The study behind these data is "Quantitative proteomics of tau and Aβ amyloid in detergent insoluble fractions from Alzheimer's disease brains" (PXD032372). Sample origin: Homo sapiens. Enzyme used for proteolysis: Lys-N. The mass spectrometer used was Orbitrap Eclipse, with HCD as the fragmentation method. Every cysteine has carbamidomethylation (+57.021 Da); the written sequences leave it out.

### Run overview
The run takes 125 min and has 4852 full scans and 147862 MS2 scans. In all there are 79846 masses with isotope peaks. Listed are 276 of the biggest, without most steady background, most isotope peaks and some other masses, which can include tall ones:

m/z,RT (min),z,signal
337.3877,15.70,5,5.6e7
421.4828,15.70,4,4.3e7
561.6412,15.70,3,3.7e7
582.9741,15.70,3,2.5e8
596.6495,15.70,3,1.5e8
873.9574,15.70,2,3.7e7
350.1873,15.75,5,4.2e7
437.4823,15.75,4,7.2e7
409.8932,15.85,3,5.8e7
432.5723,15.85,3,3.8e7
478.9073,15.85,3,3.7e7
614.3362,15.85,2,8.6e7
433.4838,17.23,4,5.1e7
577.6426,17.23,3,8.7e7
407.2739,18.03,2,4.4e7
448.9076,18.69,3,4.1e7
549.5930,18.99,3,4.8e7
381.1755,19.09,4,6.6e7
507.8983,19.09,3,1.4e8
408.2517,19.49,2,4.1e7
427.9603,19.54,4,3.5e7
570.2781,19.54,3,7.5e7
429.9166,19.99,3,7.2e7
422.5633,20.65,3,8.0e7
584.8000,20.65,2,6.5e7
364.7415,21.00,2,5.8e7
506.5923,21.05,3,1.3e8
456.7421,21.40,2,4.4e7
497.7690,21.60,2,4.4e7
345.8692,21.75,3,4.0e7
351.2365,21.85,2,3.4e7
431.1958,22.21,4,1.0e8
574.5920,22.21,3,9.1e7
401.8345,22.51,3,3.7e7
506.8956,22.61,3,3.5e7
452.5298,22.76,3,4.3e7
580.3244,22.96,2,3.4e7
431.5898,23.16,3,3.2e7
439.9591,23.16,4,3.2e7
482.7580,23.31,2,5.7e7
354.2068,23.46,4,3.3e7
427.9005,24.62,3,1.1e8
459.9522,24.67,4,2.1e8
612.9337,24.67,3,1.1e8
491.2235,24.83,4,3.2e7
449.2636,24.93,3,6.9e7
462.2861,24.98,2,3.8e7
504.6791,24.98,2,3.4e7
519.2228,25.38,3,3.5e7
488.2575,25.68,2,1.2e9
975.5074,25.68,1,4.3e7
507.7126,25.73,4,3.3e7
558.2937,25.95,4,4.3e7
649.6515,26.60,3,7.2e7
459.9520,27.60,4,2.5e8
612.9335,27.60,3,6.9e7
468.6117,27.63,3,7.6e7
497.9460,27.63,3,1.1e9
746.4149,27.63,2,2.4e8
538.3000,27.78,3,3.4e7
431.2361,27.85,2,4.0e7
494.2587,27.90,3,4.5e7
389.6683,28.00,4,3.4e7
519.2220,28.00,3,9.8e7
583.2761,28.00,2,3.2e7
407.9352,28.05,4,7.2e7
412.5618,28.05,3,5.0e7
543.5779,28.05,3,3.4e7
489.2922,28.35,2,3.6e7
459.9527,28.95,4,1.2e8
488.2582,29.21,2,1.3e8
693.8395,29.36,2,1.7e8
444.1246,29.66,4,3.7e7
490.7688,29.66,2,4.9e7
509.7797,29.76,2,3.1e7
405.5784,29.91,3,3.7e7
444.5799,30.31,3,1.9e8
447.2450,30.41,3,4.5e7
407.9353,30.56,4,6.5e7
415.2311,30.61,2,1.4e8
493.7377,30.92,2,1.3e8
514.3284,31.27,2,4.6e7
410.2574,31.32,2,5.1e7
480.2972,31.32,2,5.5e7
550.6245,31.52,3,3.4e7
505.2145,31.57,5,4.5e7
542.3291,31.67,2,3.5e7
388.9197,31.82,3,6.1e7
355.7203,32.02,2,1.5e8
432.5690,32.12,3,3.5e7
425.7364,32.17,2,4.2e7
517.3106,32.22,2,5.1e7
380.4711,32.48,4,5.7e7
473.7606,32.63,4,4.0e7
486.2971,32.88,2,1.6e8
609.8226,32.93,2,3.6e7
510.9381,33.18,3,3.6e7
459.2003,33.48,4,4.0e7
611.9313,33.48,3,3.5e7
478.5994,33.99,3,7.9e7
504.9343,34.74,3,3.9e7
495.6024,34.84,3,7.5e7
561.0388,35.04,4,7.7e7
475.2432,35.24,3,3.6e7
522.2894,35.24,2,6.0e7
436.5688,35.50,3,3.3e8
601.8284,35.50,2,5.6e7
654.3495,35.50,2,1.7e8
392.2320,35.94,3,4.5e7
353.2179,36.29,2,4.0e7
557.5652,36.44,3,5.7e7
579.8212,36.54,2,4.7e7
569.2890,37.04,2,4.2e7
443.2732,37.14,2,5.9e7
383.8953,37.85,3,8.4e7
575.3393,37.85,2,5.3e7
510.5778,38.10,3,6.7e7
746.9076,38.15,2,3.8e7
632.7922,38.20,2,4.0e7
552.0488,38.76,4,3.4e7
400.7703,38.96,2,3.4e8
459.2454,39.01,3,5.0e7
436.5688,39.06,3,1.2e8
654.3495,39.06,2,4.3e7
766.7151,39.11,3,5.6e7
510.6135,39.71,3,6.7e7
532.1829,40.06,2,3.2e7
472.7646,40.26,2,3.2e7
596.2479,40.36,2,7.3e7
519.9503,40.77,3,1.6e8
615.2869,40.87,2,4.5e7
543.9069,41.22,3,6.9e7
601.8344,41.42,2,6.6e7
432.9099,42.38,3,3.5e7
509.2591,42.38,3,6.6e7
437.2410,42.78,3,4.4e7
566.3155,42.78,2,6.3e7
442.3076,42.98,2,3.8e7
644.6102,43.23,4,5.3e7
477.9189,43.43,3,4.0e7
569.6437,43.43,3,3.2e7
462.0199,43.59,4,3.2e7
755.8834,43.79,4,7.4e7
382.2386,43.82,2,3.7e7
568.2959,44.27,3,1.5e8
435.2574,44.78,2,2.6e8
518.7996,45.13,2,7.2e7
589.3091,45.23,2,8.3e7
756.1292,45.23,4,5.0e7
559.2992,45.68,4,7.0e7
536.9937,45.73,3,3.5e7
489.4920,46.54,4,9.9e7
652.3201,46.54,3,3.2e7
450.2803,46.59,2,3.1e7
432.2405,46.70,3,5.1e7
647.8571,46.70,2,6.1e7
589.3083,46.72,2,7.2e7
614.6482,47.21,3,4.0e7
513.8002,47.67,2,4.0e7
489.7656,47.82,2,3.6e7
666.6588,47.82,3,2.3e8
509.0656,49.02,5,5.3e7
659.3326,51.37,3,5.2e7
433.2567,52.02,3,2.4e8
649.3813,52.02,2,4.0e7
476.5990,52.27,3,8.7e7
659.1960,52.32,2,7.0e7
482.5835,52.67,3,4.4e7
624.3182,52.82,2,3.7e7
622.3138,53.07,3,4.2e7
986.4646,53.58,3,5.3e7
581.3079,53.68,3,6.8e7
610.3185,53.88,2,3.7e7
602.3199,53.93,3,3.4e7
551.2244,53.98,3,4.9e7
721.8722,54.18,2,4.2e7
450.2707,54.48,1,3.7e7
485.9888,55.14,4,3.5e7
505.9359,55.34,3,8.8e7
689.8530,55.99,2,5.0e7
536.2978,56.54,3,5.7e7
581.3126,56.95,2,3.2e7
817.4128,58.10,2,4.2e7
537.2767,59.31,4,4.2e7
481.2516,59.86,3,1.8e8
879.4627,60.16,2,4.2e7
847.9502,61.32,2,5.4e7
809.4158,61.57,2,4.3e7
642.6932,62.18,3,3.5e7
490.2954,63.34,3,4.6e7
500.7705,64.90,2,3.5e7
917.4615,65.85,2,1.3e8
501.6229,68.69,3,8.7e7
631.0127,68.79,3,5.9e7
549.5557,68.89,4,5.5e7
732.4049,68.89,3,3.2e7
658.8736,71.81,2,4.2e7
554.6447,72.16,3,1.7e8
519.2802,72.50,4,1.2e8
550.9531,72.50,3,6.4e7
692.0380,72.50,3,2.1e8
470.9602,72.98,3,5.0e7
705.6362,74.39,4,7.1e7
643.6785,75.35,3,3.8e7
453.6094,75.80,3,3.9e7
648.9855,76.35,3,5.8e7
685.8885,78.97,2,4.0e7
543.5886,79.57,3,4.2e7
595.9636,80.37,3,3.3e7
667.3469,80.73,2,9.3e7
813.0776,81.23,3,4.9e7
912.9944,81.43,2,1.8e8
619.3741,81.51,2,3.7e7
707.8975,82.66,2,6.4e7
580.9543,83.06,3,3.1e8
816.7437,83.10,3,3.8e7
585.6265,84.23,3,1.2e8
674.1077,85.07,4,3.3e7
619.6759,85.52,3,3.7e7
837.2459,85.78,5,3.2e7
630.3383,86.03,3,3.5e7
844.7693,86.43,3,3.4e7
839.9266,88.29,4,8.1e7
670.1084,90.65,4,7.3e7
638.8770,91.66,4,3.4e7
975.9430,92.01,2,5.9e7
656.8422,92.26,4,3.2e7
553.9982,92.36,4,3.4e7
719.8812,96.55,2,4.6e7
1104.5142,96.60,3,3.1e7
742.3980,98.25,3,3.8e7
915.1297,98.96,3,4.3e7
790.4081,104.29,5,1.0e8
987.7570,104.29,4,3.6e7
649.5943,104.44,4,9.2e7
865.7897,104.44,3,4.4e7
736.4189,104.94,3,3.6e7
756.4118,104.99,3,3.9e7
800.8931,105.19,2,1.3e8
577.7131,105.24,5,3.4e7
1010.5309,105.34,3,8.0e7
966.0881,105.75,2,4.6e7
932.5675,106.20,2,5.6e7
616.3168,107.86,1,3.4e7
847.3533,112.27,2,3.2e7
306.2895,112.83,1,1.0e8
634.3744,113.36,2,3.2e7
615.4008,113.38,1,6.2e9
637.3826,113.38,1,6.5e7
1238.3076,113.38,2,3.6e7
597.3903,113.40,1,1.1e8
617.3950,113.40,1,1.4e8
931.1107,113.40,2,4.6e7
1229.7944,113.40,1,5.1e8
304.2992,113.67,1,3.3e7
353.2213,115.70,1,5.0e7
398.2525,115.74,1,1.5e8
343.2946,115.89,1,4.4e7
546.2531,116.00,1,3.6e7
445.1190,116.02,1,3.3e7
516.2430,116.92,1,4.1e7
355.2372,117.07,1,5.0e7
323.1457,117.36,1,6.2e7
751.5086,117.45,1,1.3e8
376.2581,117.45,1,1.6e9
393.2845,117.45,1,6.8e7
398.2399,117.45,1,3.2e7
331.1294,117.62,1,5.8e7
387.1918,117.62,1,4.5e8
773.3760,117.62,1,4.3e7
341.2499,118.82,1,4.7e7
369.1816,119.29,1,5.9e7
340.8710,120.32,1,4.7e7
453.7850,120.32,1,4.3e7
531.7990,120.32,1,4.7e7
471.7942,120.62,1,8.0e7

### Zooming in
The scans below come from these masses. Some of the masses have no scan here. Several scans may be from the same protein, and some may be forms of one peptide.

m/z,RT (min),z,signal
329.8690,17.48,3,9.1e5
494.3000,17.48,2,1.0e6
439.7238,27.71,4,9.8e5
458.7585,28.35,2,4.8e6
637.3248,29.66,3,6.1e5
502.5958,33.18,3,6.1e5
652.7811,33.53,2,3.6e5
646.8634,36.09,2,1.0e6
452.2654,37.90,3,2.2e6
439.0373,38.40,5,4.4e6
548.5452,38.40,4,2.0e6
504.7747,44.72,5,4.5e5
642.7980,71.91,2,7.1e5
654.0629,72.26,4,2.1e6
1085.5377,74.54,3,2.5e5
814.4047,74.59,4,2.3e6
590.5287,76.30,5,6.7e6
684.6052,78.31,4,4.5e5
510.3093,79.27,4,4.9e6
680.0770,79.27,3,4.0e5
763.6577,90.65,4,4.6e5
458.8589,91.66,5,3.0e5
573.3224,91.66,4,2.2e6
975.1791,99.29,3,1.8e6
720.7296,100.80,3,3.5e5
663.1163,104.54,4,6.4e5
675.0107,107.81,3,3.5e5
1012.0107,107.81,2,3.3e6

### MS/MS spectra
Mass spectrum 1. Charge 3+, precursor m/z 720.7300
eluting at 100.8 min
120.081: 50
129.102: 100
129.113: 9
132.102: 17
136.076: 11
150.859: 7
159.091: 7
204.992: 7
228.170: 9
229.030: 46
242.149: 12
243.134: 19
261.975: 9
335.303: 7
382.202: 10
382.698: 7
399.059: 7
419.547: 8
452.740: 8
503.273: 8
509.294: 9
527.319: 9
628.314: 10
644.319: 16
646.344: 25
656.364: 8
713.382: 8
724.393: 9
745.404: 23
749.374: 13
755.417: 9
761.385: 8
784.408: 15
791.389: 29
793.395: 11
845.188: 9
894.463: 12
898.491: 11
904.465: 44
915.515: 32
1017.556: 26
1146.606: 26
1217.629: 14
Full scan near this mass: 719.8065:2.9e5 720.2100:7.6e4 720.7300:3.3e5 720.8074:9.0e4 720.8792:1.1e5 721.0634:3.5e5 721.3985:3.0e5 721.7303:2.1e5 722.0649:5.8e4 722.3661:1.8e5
Assigned peaks: 120.081 immonium F | 904.465 b7 | 915.515 y8 | 791.389 b6 | 1146.606 b9 | 1017.556 b8 | 646.344 y5 | 745.404 y6 | 243.134 y2-NH3 | 132.102 y1 | 644.319 b5 | 242.149 y2-H2O | 894.463 y15-NH3 2+ | 898.491 y8-NH3 | 228.170 int. VK | 452.740 b7 2+
Leading candidate: KNICQFLLEVGIVKEEQL, firm

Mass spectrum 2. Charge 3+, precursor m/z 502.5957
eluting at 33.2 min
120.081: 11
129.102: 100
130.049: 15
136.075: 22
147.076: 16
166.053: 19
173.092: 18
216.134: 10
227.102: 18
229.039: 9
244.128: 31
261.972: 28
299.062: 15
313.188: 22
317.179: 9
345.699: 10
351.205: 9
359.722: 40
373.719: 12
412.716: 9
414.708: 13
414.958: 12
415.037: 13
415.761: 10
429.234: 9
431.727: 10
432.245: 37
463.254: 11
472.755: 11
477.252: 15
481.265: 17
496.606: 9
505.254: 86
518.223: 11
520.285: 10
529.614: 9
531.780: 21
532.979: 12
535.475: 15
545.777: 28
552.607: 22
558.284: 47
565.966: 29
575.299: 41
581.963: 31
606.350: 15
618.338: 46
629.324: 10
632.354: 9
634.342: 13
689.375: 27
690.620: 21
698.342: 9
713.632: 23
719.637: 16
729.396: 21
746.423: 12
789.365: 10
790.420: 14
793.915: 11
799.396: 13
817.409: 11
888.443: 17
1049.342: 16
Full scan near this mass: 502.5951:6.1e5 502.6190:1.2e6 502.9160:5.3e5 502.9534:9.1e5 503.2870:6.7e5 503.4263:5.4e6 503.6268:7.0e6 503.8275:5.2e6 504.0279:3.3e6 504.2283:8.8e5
Assigned peaks: 505.254 y4 | 618.338 y5 | 689.375 y6 | 888.443 b9 | 790.420 y7 | 799.396 b8-H2O | 817.409 b8 | 629.324 b6 | 698.342 b7-H2O
Leading candidate: KAVENSSTAIGIRC, good

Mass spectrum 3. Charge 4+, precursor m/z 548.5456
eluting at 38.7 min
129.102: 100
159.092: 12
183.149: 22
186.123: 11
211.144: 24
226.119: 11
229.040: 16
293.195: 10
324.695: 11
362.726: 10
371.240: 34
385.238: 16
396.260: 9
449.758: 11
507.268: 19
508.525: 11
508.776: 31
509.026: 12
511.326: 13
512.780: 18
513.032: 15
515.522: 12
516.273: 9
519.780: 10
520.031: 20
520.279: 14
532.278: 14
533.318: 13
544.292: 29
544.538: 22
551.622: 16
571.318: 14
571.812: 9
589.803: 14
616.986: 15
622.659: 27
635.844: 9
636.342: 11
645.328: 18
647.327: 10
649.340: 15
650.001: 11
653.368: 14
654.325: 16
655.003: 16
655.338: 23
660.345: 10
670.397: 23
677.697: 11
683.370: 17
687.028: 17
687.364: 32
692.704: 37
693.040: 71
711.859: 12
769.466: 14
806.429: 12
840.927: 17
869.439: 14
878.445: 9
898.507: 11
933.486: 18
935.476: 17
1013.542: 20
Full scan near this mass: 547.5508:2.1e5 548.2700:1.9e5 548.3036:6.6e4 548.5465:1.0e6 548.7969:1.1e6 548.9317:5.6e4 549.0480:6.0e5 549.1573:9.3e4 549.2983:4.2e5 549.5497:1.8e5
Assigned peaks: 693.040 b19 3+ iso1 | 692.704 b19 3+ | 544.292 parent-NH3 4+ | 622.659 b17 3+ | 211.144 y2-H2O | 655.338 b18 3+ iso1 | 670.397 b7 | 544.538 parent-NH3 4+ iso1 | 1013.542 b10 | 507.268 b10 2+ | 933.486 b17 2+ | 840.927 b15 2+ | 655.003 b18 3+ | 385.238 b8 2+ | 571.318 b11 2+ | 869.439 b16 2+ | 653.368 b7-NH3 | 769.466 b8 | 511.326 y5 | 711.859 y12 2+ | 159.092 immonium W | 449.758 b9 2+ | 636.342 b12 2+ iso1 | 324.695 y6 2+ | 186.123 b2 | 898.507 b9 | 647.327 y11 2+ | 635.844 b12 2+ | 396.260 int. GKPL
Leading candidate: KGRGITGVEDKESWHGKPLP, firm

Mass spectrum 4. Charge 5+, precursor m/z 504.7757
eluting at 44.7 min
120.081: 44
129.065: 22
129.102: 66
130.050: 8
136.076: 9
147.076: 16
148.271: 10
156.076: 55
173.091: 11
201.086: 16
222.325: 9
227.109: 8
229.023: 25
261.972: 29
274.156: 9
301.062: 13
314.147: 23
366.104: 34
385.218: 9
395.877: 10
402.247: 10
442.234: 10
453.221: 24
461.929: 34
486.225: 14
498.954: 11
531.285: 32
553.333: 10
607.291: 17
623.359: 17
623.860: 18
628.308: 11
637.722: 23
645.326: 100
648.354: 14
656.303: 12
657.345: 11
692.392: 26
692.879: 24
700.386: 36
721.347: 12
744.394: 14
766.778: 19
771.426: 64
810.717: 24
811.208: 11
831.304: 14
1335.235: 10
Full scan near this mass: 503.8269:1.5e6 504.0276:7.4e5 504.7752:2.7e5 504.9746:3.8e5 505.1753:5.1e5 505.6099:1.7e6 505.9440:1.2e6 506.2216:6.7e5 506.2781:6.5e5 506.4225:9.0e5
Assigned peaks: no assignments
Leading candidate: no peptide assigned

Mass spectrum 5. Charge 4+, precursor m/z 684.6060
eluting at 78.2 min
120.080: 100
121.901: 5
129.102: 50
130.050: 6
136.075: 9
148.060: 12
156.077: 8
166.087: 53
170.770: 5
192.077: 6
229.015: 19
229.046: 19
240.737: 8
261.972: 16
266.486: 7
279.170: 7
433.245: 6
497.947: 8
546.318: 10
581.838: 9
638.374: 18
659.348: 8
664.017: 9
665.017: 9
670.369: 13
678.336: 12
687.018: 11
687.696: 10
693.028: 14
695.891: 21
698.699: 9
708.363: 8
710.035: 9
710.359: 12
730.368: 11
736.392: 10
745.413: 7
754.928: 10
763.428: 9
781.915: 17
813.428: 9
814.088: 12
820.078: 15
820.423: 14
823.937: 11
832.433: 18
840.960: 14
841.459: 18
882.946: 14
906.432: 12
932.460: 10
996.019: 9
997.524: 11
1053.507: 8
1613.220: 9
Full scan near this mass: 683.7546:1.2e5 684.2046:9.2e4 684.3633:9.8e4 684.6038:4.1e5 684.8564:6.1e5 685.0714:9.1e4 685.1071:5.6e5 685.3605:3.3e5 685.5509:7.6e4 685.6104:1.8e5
Assigned peaks: 120.080 immonium F | 166.087 y1 | 695.891 b13 2+ | 832.433 b16 2+ | 638.374 b12 2+ | 781.915 b15 2+ | 823.937 b16-NH3 2+ | 546.318 b10 2+ | 665.017 b19 3+ | 698.699 b20 3+ | 581.838 b11 2+ | 279.170 y2
Leading candidate: KLGHASDRIIALDGDTKNSTFSEIF, good

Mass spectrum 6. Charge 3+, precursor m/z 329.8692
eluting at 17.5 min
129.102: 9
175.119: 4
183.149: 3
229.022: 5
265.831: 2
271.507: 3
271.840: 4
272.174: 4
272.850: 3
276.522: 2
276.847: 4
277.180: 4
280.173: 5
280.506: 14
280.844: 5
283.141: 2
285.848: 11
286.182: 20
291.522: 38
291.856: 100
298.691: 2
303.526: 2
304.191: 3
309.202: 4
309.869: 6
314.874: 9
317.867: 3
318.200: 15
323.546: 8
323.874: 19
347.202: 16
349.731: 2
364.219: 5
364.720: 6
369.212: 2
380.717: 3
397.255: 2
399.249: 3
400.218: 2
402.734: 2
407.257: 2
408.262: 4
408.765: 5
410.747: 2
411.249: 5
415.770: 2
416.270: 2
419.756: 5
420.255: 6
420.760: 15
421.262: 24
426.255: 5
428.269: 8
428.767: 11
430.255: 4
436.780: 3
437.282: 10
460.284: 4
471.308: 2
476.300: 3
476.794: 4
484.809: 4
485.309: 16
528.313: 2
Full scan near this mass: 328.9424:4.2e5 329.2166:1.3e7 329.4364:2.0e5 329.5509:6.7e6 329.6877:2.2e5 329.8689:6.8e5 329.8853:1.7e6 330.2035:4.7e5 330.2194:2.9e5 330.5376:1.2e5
Assigned peaks: 286.182 y5-NH3 2+ | 347.202 y3 | 430.255 y8 2+ | 175.119 y1 | 460.284 y4 | 380.717 y7 2+ | 400.218 b4 | 528.313 b5
Leading candidate: KVGDKIATR, good

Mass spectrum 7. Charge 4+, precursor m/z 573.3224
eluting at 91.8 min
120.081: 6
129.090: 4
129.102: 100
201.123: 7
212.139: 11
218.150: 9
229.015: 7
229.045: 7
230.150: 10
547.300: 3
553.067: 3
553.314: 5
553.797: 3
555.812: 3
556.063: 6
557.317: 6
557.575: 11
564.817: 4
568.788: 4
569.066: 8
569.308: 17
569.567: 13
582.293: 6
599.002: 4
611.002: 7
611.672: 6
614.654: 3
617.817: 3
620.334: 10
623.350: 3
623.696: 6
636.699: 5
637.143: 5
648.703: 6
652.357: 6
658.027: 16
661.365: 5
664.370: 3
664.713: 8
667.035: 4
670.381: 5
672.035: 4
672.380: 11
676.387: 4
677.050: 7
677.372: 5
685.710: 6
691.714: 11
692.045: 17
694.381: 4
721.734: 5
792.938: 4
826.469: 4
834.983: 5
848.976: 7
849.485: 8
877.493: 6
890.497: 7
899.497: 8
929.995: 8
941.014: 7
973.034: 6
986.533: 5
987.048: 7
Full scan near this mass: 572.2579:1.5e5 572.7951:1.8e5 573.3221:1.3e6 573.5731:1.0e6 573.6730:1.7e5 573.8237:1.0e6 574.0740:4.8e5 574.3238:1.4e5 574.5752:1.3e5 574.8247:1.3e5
Assigned peaks: 692.045 b19 3+ iso1 | 658.027 b18 3+ | 691.714 b19 3+ | 212.139 b2-CH4SO | 672.380 y19 3+ | 620.334 b17 3+ | 218.150 y2 | 569.066 parent-NH3 4+ | 929.995 b17 2+ | 849.485 y16 2+ | 201.123 y2-NH3 | 557.317 parent-CH4SO 4+ | 582.293 b10 2+ | 120.081 immonium F | 986.533 b18 2+ | 623.350 y18 3+ | 617.817 b11 2+
Leading candidate: KM(+15.99)FGIDRDAIAQAVRGLITKA, good

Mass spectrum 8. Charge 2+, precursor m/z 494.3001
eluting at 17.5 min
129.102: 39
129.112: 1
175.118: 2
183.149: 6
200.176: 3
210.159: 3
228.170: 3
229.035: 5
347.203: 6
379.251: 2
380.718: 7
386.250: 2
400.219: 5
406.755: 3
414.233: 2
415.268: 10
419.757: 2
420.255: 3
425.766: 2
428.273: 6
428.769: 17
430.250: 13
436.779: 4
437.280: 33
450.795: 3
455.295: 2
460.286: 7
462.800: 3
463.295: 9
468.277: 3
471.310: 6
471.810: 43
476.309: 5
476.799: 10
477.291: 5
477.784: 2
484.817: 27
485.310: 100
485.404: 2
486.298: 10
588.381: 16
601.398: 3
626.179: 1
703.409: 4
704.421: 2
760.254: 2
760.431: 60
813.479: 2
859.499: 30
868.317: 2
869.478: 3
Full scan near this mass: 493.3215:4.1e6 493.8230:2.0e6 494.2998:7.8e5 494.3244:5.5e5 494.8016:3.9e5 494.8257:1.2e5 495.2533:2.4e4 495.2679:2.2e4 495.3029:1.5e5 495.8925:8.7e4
Same neutral mass as scan 6, in a different charge state and at about the same time. The peaks in common include that scan's b4, y1, y3, y4, y7 2+ and y8 2+.
Assigned peaks: 760.431 y7 | 859.499 y8 | 588.381 y5 | 430.250 y8 2+ | 380.718 y7 2+ | 460.286 y4 | 347.203 y3 | 400.219 b4 | 703.409 y6 | 228.170 b2 | 200.176 a2 | 210.159 b2-H2O | 813.479 b8 | 175.118 y1 | 414.233 int. GDKI | 129.112 immonium R
Leading candidate: KVGDKIATR, firm

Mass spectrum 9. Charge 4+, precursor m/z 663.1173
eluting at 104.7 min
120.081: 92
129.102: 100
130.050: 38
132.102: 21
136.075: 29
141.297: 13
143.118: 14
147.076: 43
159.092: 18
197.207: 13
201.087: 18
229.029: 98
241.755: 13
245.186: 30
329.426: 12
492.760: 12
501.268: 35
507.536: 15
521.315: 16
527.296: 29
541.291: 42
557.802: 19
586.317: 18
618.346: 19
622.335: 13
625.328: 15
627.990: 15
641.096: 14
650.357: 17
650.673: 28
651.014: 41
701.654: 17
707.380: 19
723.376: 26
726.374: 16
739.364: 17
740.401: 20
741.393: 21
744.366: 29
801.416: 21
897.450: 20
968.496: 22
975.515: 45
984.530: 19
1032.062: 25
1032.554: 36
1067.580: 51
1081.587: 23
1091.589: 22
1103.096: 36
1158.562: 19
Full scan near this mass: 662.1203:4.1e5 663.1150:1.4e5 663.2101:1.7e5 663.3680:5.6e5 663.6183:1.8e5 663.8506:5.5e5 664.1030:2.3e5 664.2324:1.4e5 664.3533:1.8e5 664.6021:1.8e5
Assigned peaks: 1067.580 b21 2+ | 975.515 b19 2+ | 651.014 b19 3+ iso1 | 1103.096 b22 2+ | 1032.554 b20 2+ iso1 | 501.268 b9 2+ | 245.186 y2 | 650.673 b19 3+ | 1032.062 b20 2+ | 132.102 y1 | 741.393 b15-H2O 2+ | 801.416 b7 | 557.802 b10 2+ | 586.317 b11 2+ | 650.357 b13 2+ | 492.760 b9-NH3 2+
Leading candidate: KSKDDQVTVIGAGVTLHEALAAAELL, good

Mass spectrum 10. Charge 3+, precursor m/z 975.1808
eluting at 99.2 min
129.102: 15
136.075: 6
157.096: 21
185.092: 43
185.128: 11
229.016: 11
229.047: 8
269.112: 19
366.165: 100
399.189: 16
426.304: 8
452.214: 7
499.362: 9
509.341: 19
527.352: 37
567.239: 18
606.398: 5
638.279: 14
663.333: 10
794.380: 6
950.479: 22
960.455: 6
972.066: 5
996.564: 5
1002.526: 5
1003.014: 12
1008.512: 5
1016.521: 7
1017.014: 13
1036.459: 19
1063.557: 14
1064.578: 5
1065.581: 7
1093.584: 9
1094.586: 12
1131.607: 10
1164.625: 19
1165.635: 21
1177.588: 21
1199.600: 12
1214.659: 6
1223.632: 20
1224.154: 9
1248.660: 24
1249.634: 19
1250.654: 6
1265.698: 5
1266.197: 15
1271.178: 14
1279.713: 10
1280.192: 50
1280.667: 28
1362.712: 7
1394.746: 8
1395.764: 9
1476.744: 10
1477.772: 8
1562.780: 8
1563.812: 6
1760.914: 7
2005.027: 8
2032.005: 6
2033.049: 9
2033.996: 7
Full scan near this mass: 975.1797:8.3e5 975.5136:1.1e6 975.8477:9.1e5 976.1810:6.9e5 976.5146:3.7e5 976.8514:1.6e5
Assigned peaks: 366.165 y3 | 185.092 int. PS | 527.352 b5 | 950.479 y8 | 157.096 int. PS-CO | 1177.588 y10 | 1165.635 b11 iso1 | 1164.625 b11 | 269.112 y2 | 509.341 b5-H2O | 567.239 int. PPQED | 399.189 int. PSVD | 1063.557 y9 | 1271.178 b24-NH3 2+ | 638.279 int. PPQEDA | 1094.586 b10 iso1 | 185.128 int. LA | 663.333 y6 | 1476.744 y13 | 1093.584 b10 | 499.362 a5 | 426.304 b4 | 1562.780 b15 | 1362.712 b26-H2O 2+ | 1065.581 b20 2+ | 452.214 int. PPQE | 794.380 y7 | 136.075 immonium Y | 606.398 b6-H2O
Leading candidate: KILATPPQEDAPSVDIANIRMPSLPSY, firm

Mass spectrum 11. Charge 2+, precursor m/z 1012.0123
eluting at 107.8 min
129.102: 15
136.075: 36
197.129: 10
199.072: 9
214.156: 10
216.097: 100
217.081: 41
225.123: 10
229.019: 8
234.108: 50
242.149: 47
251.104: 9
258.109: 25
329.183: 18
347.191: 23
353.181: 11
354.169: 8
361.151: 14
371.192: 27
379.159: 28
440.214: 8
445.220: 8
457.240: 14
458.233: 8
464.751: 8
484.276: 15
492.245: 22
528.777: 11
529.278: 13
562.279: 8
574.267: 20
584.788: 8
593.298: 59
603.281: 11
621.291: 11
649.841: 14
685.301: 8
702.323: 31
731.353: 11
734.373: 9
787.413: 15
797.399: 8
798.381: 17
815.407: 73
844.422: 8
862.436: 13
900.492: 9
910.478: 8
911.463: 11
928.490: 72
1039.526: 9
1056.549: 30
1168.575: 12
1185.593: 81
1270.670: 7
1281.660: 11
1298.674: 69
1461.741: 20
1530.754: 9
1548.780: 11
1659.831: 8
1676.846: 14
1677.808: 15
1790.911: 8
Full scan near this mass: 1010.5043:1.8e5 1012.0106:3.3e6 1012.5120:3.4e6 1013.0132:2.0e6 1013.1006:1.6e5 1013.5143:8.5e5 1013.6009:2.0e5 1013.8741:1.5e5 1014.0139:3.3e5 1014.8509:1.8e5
Assigned peaks: 216.097 y2-H2O | 1185.593 b10 | 815.407 b7 | 928.490 b8 | 1298.674 b11 | 593.298 b10 2+ | 234.108 y2 | 242.149 int. QI | 217.081 y2-NH3 | 136.075 immonium Y | 702.323 b6 | 1056.549 b9 | 379.159 int. YSQ | 371.192 int. EQI | 258.109 int. EQ | 347.191 y3 | 492.245 int. IYSQ | 1461.741 b12 | 574.267 b5 | 329.183 y3-H2O | 798.381 b7-NH3 | 484.276 int. EQII | 787.413 a7 | 649.841 b11 2+ | 457.240 y4-H2O | 361.151 int. YSQ-H2O | 529.278 b9 2+ iso1 | 1168.575 b10-NH3 | 353.181 int. EQI-H2O | 1548.780 b13 | 911.463 b8-NH3 | 1281.660 b11-NH3 | 528.777 b9 2+ | 214.156 int. QI-CO | 1039.526 b9-NH3 | 900.492 a8 | 251.104 int. YS | 1530.754 b13-H2O | 685.301 b6-NH3 | 584.788 b10-NH3 2+ | 797.399 b7-H2O | 910.478 b8-H2O | 562.279 y5 | 464.751 b8 2+ | 445.220 b4
Leading candidate: KNMAEQIIQEIYSQIQS, firm

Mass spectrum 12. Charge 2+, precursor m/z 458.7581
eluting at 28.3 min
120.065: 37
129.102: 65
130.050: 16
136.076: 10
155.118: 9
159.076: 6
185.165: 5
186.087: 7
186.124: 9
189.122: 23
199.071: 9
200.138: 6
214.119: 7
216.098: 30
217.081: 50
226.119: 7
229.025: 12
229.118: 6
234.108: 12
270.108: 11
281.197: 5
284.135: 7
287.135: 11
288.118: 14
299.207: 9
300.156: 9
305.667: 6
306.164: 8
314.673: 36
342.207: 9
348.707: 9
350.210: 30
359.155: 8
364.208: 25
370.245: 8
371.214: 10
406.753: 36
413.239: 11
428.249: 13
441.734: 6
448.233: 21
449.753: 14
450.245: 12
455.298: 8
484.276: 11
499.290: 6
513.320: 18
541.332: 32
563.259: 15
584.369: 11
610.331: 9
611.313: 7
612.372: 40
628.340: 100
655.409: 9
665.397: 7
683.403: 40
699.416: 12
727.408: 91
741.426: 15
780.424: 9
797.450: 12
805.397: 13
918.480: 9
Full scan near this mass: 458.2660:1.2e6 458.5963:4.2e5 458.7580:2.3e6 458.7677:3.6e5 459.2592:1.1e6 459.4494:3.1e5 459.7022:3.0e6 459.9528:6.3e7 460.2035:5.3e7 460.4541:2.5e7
Assigned peaks: 217.081 y2-NH3 | 612.372 b6 | 683.403 b7 | 120.065 y1 | 541.332 b5 | 216.098 y2-H2O | 449.753 parent-H2O 2+ | 288.118 y3-NH3 | 428.249 b4 | 450.245 parent-NH3 2+ | 234.108 y2 | 797.450 b8 | 413.239 int. AVEL | 287.135 y3-H2O | 300.156 int. AVE | 342.207 b7 2+ | 299.207 b3 | 655.409 a7 | 780.424 b8-NH3 | 359.155 y4-NH3 | 665.397 b7-H2O | 200.138 b2 | 281.197 b3-H2O
Leading candidate: KAVELAANT, firm
Apparently also in the isolation window: KNVLINKDIRC [z=3] - 448.233 y3 | 455.298 b4 | 563.259 y4 | 805.397 y6 | 918.480 y7

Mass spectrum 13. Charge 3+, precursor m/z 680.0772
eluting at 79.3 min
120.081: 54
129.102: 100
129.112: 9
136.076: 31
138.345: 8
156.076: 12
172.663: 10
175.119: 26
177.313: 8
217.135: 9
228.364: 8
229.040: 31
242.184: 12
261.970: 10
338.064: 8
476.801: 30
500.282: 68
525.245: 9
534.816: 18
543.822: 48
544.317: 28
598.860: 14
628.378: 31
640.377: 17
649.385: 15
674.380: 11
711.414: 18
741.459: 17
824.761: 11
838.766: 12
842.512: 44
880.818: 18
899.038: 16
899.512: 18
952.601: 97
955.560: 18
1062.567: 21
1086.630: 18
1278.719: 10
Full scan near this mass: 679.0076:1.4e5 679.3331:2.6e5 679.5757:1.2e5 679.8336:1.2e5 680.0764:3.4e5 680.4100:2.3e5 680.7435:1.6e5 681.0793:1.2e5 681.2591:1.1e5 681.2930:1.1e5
Assigned peaks: 952.601 b8 | 500.282 y4 | 120.081 immonium F | 543.822 y9 2+ | 842.512 y7 | 628.378 y5 | 476.801 b8 2+ | 175.119 y1 | 955.560 y16 2+ | 1086.630 y9 | 534.816 y9-H2O 2+ | 741.459 y6 | 640.377 b11-H2O 2+ | 899.038 y15 2+ | 649.385 b11 2+ | 598.860 b10 2+ | 242.184 b2
Leading candidate: KINIRVLDPFTIKPLDR, firm

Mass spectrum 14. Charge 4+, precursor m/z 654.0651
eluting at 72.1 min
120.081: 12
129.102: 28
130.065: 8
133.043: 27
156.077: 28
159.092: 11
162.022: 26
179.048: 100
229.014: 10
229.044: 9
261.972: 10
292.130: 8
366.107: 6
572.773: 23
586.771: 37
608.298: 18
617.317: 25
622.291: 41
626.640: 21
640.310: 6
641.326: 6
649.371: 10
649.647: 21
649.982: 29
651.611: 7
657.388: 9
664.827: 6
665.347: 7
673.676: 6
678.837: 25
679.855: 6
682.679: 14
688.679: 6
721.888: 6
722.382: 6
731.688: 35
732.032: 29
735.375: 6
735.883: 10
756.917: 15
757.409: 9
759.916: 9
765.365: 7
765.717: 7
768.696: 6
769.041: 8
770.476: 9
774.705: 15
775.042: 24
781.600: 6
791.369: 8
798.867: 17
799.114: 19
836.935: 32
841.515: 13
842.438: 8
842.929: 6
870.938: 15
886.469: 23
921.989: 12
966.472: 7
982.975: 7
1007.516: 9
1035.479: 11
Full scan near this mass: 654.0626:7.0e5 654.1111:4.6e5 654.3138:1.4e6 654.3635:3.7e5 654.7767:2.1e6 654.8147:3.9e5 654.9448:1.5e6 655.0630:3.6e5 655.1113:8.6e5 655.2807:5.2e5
Assigned peaks: 179.048 y1 | 622.291 b10 2+ | 586.771 b9 2+ | 731.688 b19 3+ | 133.043 immonium C(cam) | 678.837 b11 2+ | 775.042 b20 3+ iso1 | 626.640 b16 3+ | 870.938 b15 2+ | 774.705 b20 3+ | 120.081 immonium F | 1035.479 b8 | 159.092 immonium W | 735.883 b12 2+ iso1 | 292.130 y2 | 982.975 b17 2+ | 735.375 b12 2+ | 688.679 b18 3+
Leading candidate: KRCEAFGWHAIIVDGHSVEELC, firm

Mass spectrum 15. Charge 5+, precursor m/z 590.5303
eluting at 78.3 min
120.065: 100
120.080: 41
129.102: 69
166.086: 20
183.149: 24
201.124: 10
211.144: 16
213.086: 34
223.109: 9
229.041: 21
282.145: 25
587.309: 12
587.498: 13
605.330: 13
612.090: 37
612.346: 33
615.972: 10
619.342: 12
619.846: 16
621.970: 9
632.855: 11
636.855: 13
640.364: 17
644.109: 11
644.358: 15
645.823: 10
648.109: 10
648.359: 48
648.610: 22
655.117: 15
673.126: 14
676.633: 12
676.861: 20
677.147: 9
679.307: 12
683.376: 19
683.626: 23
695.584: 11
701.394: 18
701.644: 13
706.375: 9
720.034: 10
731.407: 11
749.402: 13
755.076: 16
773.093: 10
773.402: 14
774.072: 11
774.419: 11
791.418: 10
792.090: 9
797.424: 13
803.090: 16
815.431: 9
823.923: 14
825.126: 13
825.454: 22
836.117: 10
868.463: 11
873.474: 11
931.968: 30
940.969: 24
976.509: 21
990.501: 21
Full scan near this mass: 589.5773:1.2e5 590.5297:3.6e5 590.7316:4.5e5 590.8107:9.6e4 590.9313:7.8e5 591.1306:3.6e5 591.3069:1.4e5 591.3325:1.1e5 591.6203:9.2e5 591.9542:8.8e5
Assigned peaks: no assignments
Leading candidate: no reliable match

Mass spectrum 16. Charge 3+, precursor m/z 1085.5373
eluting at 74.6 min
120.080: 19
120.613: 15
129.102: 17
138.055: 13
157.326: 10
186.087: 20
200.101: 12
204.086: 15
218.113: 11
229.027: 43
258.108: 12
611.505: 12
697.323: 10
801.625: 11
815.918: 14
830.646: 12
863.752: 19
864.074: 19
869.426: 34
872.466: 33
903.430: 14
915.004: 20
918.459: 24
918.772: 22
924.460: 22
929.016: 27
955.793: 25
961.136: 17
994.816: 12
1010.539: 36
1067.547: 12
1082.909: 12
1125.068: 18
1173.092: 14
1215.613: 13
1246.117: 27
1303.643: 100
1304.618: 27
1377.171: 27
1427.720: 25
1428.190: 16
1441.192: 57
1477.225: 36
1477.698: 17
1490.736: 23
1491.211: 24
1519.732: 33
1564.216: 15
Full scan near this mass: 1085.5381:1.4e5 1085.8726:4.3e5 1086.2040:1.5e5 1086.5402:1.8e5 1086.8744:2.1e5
Assigned peaks: 1303.643 b22 2+ | 1441.192 b24 2+ | 1010.539 b17 2+ | 872.466 b15 2+ | 1246.117 b21 2+ | 1377.171 b23 2+ | 929.016 b16 2+ | 1490.736 b25 2+ | 120.080 immonium F | 815.918 b14 2+ | 1173.092 b20-NH3 2+ | 200.101 y2-H2O | 1067.547 b18 2+ | 258.108 y3-NH3 | 218.113 y2
Leading candidate: KGICFIRTSRPENAIIYNNNEDFQVGQA, good

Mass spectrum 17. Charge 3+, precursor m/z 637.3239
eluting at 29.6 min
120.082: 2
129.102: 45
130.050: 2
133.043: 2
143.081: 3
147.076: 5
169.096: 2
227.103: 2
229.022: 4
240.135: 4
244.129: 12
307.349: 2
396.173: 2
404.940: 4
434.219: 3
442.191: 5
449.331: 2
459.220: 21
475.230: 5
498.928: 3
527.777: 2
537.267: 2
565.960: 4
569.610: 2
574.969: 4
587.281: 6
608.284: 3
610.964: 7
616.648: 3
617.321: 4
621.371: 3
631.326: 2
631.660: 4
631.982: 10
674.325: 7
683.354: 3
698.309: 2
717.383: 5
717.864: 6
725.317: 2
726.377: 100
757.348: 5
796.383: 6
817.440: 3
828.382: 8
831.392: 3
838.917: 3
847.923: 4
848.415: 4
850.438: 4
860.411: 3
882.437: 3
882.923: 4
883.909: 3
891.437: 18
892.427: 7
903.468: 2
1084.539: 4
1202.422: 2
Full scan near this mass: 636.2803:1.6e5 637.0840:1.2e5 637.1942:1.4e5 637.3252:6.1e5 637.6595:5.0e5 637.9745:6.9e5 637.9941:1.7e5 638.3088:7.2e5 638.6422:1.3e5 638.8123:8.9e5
Assigned peaks: 726.377 y12 2+ | 459.220 b4 | 891.437 y15 2+ | 717.864 y12-NH3 2+ | 717.383 y12-H2O 2+ | 442.191 b4-NH3 | 882.923 y15-NH3 2+ | 847.923 y14 2+ | 631.660 parent-H2O 3+ iso1 | 850.438 y7 | 1084.539 y9 | 621.371 y5 | 838.917 y14-H2O 2+ | 882.437 y15-H2O 2+ | 120.082 immonium F | 631.326 parent-H2O 3+
Leading candidate: KSQDPRNPHNDRFVLS, good

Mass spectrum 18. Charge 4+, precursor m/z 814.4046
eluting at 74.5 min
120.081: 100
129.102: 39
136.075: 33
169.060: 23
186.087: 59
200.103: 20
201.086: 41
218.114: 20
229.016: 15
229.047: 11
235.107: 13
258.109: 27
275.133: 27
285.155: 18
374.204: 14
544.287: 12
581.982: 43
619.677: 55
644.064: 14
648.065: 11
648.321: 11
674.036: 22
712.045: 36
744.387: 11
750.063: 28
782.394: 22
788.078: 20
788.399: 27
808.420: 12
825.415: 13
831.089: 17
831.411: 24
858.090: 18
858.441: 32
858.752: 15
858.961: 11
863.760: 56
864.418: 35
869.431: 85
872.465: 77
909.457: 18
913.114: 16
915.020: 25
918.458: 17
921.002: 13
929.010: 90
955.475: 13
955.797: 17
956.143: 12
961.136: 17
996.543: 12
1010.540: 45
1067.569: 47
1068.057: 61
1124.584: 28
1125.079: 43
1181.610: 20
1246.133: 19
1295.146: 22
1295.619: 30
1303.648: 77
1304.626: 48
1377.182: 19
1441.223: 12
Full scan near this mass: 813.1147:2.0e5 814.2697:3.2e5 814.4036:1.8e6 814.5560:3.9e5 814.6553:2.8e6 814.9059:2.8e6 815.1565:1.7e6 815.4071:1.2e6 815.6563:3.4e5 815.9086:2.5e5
The same neutral mass as scan 16, in a different charge state and at about the same time. The peaks in common include scan 16's b16 2+, b17 2+, b18 2+, b21 2+, b22 2+, b23 2+, b24 2+ and y2.
Assigned peaks: 120.081 immonium F | 929.010 b16 2+ | 869.431 b22 3+ | 872.465 b15 2+ | 1303.648 b22 2+ | 186.087 int. NA | 619.677 b16 3+ | 1067.569 b18 2+ | 1010.540 b17 2+ | 1125.079 b19 2+ iso1 | 581.982 b15 3+ | 201.086 y2-NH3 | 712.045 b18 3+ | 136.075 immonium Y | 750.063 b19 3+ | 1124.584 b19 2+ | 258.109 y3-NH3 | 275.133 y3 | 674.036 b17 3+ | 1295.146 b22-NH3 2+ | 1181.610 b20 2+ | 200.103 y2-H2O | 218.114 y2 | 788.078 b20 3+ | 1246.133 b21 2+ | 1377.182 b23 2+ | 285.155 int. QVG | 961.136 b24 3+ | 918.458 b23 3+ | 831.089 b21 3+ | 374.204 y4 | 544.287 b14 3+ | 1441.223 b24 2+
Leading candidate: KGICFIRTSRPENAIIYNNNEDFQVGQA, good

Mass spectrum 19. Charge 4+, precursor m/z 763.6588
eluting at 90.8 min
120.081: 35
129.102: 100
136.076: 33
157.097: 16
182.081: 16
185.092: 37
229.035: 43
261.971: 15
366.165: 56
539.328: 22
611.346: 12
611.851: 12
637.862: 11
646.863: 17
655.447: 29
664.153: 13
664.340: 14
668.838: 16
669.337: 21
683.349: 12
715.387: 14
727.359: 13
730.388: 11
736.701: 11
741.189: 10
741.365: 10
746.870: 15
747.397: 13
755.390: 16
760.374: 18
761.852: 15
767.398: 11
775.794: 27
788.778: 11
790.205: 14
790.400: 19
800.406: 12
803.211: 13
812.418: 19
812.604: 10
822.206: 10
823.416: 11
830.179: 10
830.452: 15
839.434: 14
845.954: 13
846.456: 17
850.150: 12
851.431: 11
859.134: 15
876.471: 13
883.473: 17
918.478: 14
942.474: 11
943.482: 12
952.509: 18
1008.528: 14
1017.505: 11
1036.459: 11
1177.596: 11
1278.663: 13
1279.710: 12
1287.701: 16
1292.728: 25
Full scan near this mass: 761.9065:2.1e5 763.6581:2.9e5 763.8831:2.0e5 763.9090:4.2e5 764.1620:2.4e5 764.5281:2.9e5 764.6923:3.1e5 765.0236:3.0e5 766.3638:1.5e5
Against scan 10, the neutral mass is about 128.09 Da heavier. Shared peaks include that scan's y3 and y10. Moved by the same mass: scan 10's b5 to 655.447 (b6 here), b11 to 1292.728 (b12 here).
Assigned peaks: 129.102 b2 2+ | 366.165 y3 | 136.076 immonium Y | 655.447 b6 | 1292.728 b12 | 846.456 b16 2+ iso1 | 646.863 b12 2+ | 182.081 y1 | 845.954 b16 2+ | 1278.663 b24-NH3 2+ | 611.851 b11 2+ iso1 | 611.346 b11 2+ | 823.416 y15-NH3 2+ | 730.388 b14-NH3 2+ | 637.862 b12-H2O 2+ | 1177.596 y10
Leading candidate: KKILATPPQEDAPSVDIANIRMPSLPSY, good

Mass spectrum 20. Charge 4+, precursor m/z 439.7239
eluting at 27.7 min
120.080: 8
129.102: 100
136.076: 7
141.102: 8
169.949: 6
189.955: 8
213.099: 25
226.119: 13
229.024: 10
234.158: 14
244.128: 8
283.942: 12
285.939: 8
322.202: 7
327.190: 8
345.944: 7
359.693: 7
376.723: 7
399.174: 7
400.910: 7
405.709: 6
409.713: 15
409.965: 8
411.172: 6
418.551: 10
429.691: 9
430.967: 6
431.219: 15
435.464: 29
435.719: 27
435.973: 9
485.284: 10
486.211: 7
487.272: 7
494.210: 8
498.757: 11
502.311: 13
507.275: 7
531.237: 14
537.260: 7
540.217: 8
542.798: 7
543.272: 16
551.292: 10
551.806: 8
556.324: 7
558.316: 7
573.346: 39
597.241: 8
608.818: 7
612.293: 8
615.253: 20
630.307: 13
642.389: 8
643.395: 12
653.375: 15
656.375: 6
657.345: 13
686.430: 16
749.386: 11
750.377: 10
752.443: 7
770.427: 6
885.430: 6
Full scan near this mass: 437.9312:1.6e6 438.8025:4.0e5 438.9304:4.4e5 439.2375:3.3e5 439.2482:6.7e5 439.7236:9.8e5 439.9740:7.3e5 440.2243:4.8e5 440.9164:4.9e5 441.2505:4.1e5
Against scan 3, the neutral mass is about 435.29 Da lighter. The peaks in common include that scan's b10 2+. Shifted by that mass, divided by the ion's charge: scan 3's y11 2+ to 429.691 (y7 2+ here), y12 2+ to 494.210 (y8 2+ here).
Assigned peaks: 435.464 parent-NH3 4+ | 435.719 parent-NH3 4+ iso1 | 213.099 y2 | 615.253 y5 | 543.272 y15 3+ | 653.375 b7-NH3 | 498.757 b10-NH3 2+ | 429.691 y7 2+ | 435.973 parent-NH3 4+ iso2 | 327.190 b7-NH3 2+ | 597.241 y5-H2O | 494.210 y8 2+ | 752.443 b8-NH3 | 399.174 y3 | 486.211 y4 | 376.723 b8-NH3 2+ | 507.275 b10 2+
Leading candidate: KGRGITGVEDKESWHG, firm

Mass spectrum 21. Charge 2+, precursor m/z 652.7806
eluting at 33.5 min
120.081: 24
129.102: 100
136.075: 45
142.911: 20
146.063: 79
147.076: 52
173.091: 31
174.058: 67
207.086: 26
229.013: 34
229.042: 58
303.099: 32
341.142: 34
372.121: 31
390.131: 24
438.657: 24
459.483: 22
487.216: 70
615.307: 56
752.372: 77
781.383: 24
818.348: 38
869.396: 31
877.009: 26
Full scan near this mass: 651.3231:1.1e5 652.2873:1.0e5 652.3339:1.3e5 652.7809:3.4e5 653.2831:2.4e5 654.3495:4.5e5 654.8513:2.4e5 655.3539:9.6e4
Assigned peaks: 146.063 a1 | 752.372 y6 | 487.216 y4 | 174.058 b1 | 615.307 y5 | 147.076 y1 | 136.075 immonium Y | 818.348 b6 | 341.142 int. PDQ | 303.099 b2 | 372.121 b3-H2O | 390.131 b3
Leading candidate: (+42.01)-MESYHKPDQQ, firm

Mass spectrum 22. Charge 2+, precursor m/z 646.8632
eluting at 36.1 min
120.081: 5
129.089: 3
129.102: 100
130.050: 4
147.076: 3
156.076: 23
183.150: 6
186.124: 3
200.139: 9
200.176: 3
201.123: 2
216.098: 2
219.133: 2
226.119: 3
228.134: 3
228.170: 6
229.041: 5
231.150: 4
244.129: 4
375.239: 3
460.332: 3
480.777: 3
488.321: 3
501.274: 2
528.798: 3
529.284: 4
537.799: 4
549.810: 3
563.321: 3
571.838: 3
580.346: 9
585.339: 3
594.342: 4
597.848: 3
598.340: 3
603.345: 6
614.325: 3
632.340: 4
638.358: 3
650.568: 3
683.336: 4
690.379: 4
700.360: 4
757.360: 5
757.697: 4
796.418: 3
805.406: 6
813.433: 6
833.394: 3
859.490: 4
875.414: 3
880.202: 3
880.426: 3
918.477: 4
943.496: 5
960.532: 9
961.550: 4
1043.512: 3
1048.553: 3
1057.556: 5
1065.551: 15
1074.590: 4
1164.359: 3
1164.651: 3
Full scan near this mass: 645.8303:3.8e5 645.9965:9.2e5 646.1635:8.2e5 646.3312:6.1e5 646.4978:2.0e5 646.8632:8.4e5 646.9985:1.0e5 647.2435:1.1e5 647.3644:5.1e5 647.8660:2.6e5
Assigned peaks: 1065.551 y9 | 805.406 y7 | 228.170 b2 | 603.345 b5 | 1057.556 b9-NH3 | 120.081 immonium F | 537.799 b9 2+ | 690.379 y6 | 594.342 b10 2+ | 859.490 b7 | 1074.590 b9 | 918.477 y8 | 529.284 b9-NH3 2+ | 480.777 b8 2+ | 528.798 b9-H2O 2+ | 638.358 parent-NH3 2+ | 200.176 a2 | 585.339 b5-H2O | 375.239 b3 | 488.321 b4 | 201.123 y2-H2O | 219.133 y2
Leading candidate: KVFIDKQTNLS, firm

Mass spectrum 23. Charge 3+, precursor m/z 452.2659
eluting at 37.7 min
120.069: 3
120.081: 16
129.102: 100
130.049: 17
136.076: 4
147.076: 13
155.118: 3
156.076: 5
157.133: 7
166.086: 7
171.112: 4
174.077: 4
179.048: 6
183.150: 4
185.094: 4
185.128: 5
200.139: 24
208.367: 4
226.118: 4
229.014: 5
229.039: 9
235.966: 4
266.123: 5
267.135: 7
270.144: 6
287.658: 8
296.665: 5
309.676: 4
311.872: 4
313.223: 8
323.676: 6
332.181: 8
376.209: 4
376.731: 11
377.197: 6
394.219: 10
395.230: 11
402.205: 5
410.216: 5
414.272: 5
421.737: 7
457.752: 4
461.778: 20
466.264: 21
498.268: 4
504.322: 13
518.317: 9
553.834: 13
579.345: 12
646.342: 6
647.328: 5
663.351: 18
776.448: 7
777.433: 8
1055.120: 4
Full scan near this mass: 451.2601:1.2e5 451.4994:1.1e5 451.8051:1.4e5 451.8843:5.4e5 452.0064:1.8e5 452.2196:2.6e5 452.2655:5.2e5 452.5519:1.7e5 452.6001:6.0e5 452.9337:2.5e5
Assigned peaks: 466.264 y4 | 663.351 b6 | 120.081 immonium F | 579.345 y5 | 395.230 y3 | 394.219 b3 | 287.658 b5-H2O 2+ | 313.223 int. IAK | 332.181 b6 2+ | 267.135 y2 | 166.086 y1 | 776.448 b7 | 377.197 b3-NH3 | 270.144 int. PTA | 646.342 b6-NH3 | 414.272 int. IAKT | 296.665 b5 2+ | 376.209 b3-H2O
Leading candidate: KHQPTAIIAKTF, firm

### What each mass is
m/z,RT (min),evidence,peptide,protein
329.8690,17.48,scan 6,KVGDKIATR,TKT
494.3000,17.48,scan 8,KVGDKIATR,TKT
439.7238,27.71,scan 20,KGRGITGVEDKESWHG,TKT
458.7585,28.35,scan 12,KAVELAANT,TKT
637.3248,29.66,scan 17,KSQDPRNPHNDRFVLS,TKT
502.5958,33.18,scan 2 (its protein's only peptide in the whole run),KAVENSSTAIGIRC,PSMA3 (rests on one peptide)
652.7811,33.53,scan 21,(+42.01)-MESYHKPDQQ,TKT
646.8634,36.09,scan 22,KVFIDKQTNLS,CELF2 (or a close relative)
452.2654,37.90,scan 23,KHQPTAIIAKTF,TKT
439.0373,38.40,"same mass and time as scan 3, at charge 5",KGRGITGVEDKESWHGKPLP,TKT
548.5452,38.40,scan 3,KGRGITGVEDKESWHGKPLP,TKT
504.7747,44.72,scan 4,unknown,-
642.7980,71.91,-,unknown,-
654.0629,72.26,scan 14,KRCEAFGWHAIIVDGHSVEELC,TKT
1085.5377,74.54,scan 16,KGICFIRTSRPENAIIYNNNEDFQVGQA,TKT
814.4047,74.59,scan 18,KGICFIRTSRPENAIIYNNNEDFQVGQA,TKT
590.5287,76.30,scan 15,unknown,-
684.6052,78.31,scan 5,KLGHASDRIIALDGDTKNSTFSEIF,TKT
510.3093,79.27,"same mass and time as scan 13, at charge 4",KINIRVLDPFTIKPLDR,TKT
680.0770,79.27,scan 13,KINIRVLDPFTIKPLDR,TKT
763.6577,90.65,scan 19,KKILATPPQEDAPSVDIANIRMPSLPSY,TKT
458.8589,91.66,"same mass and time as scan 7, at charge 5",KM(+15.99)FGIDRDAIAQAVRGLITKA,TKT
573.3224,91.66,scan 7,KM(+15.99)FGIDRDAIAQAVRGLITKA,TKT
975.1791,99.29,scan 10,KILATPPQEDAPSVDIANIRMPSLPSY,TKT
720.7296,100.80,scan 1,KNICQFLLEVGIVKEEQL,EIF1B
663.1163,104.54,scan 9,KSKDDQVTVIGAGVTLHEALAAAELL,TKT
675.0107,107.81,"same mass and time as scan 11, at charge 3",KNMAEQIIQEIYSQIQS,TKT
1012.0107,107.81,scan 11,KNMAEQIIQEIYSQIQS,TKT

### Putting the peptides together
- Scans 3, 5, 6, 7, 8, 9, 10, 11, 12, 13, 14, 16, 17, 18, 19, 20, 21 and 23: 16 peptides of Transketolase (TKT, P29401). These scans cover residues 1-10, 59-74, 204-225, 232-280, 282-318, 327-351, 456-492, 497-522, 526-542 and 603-623 of its 623 residues.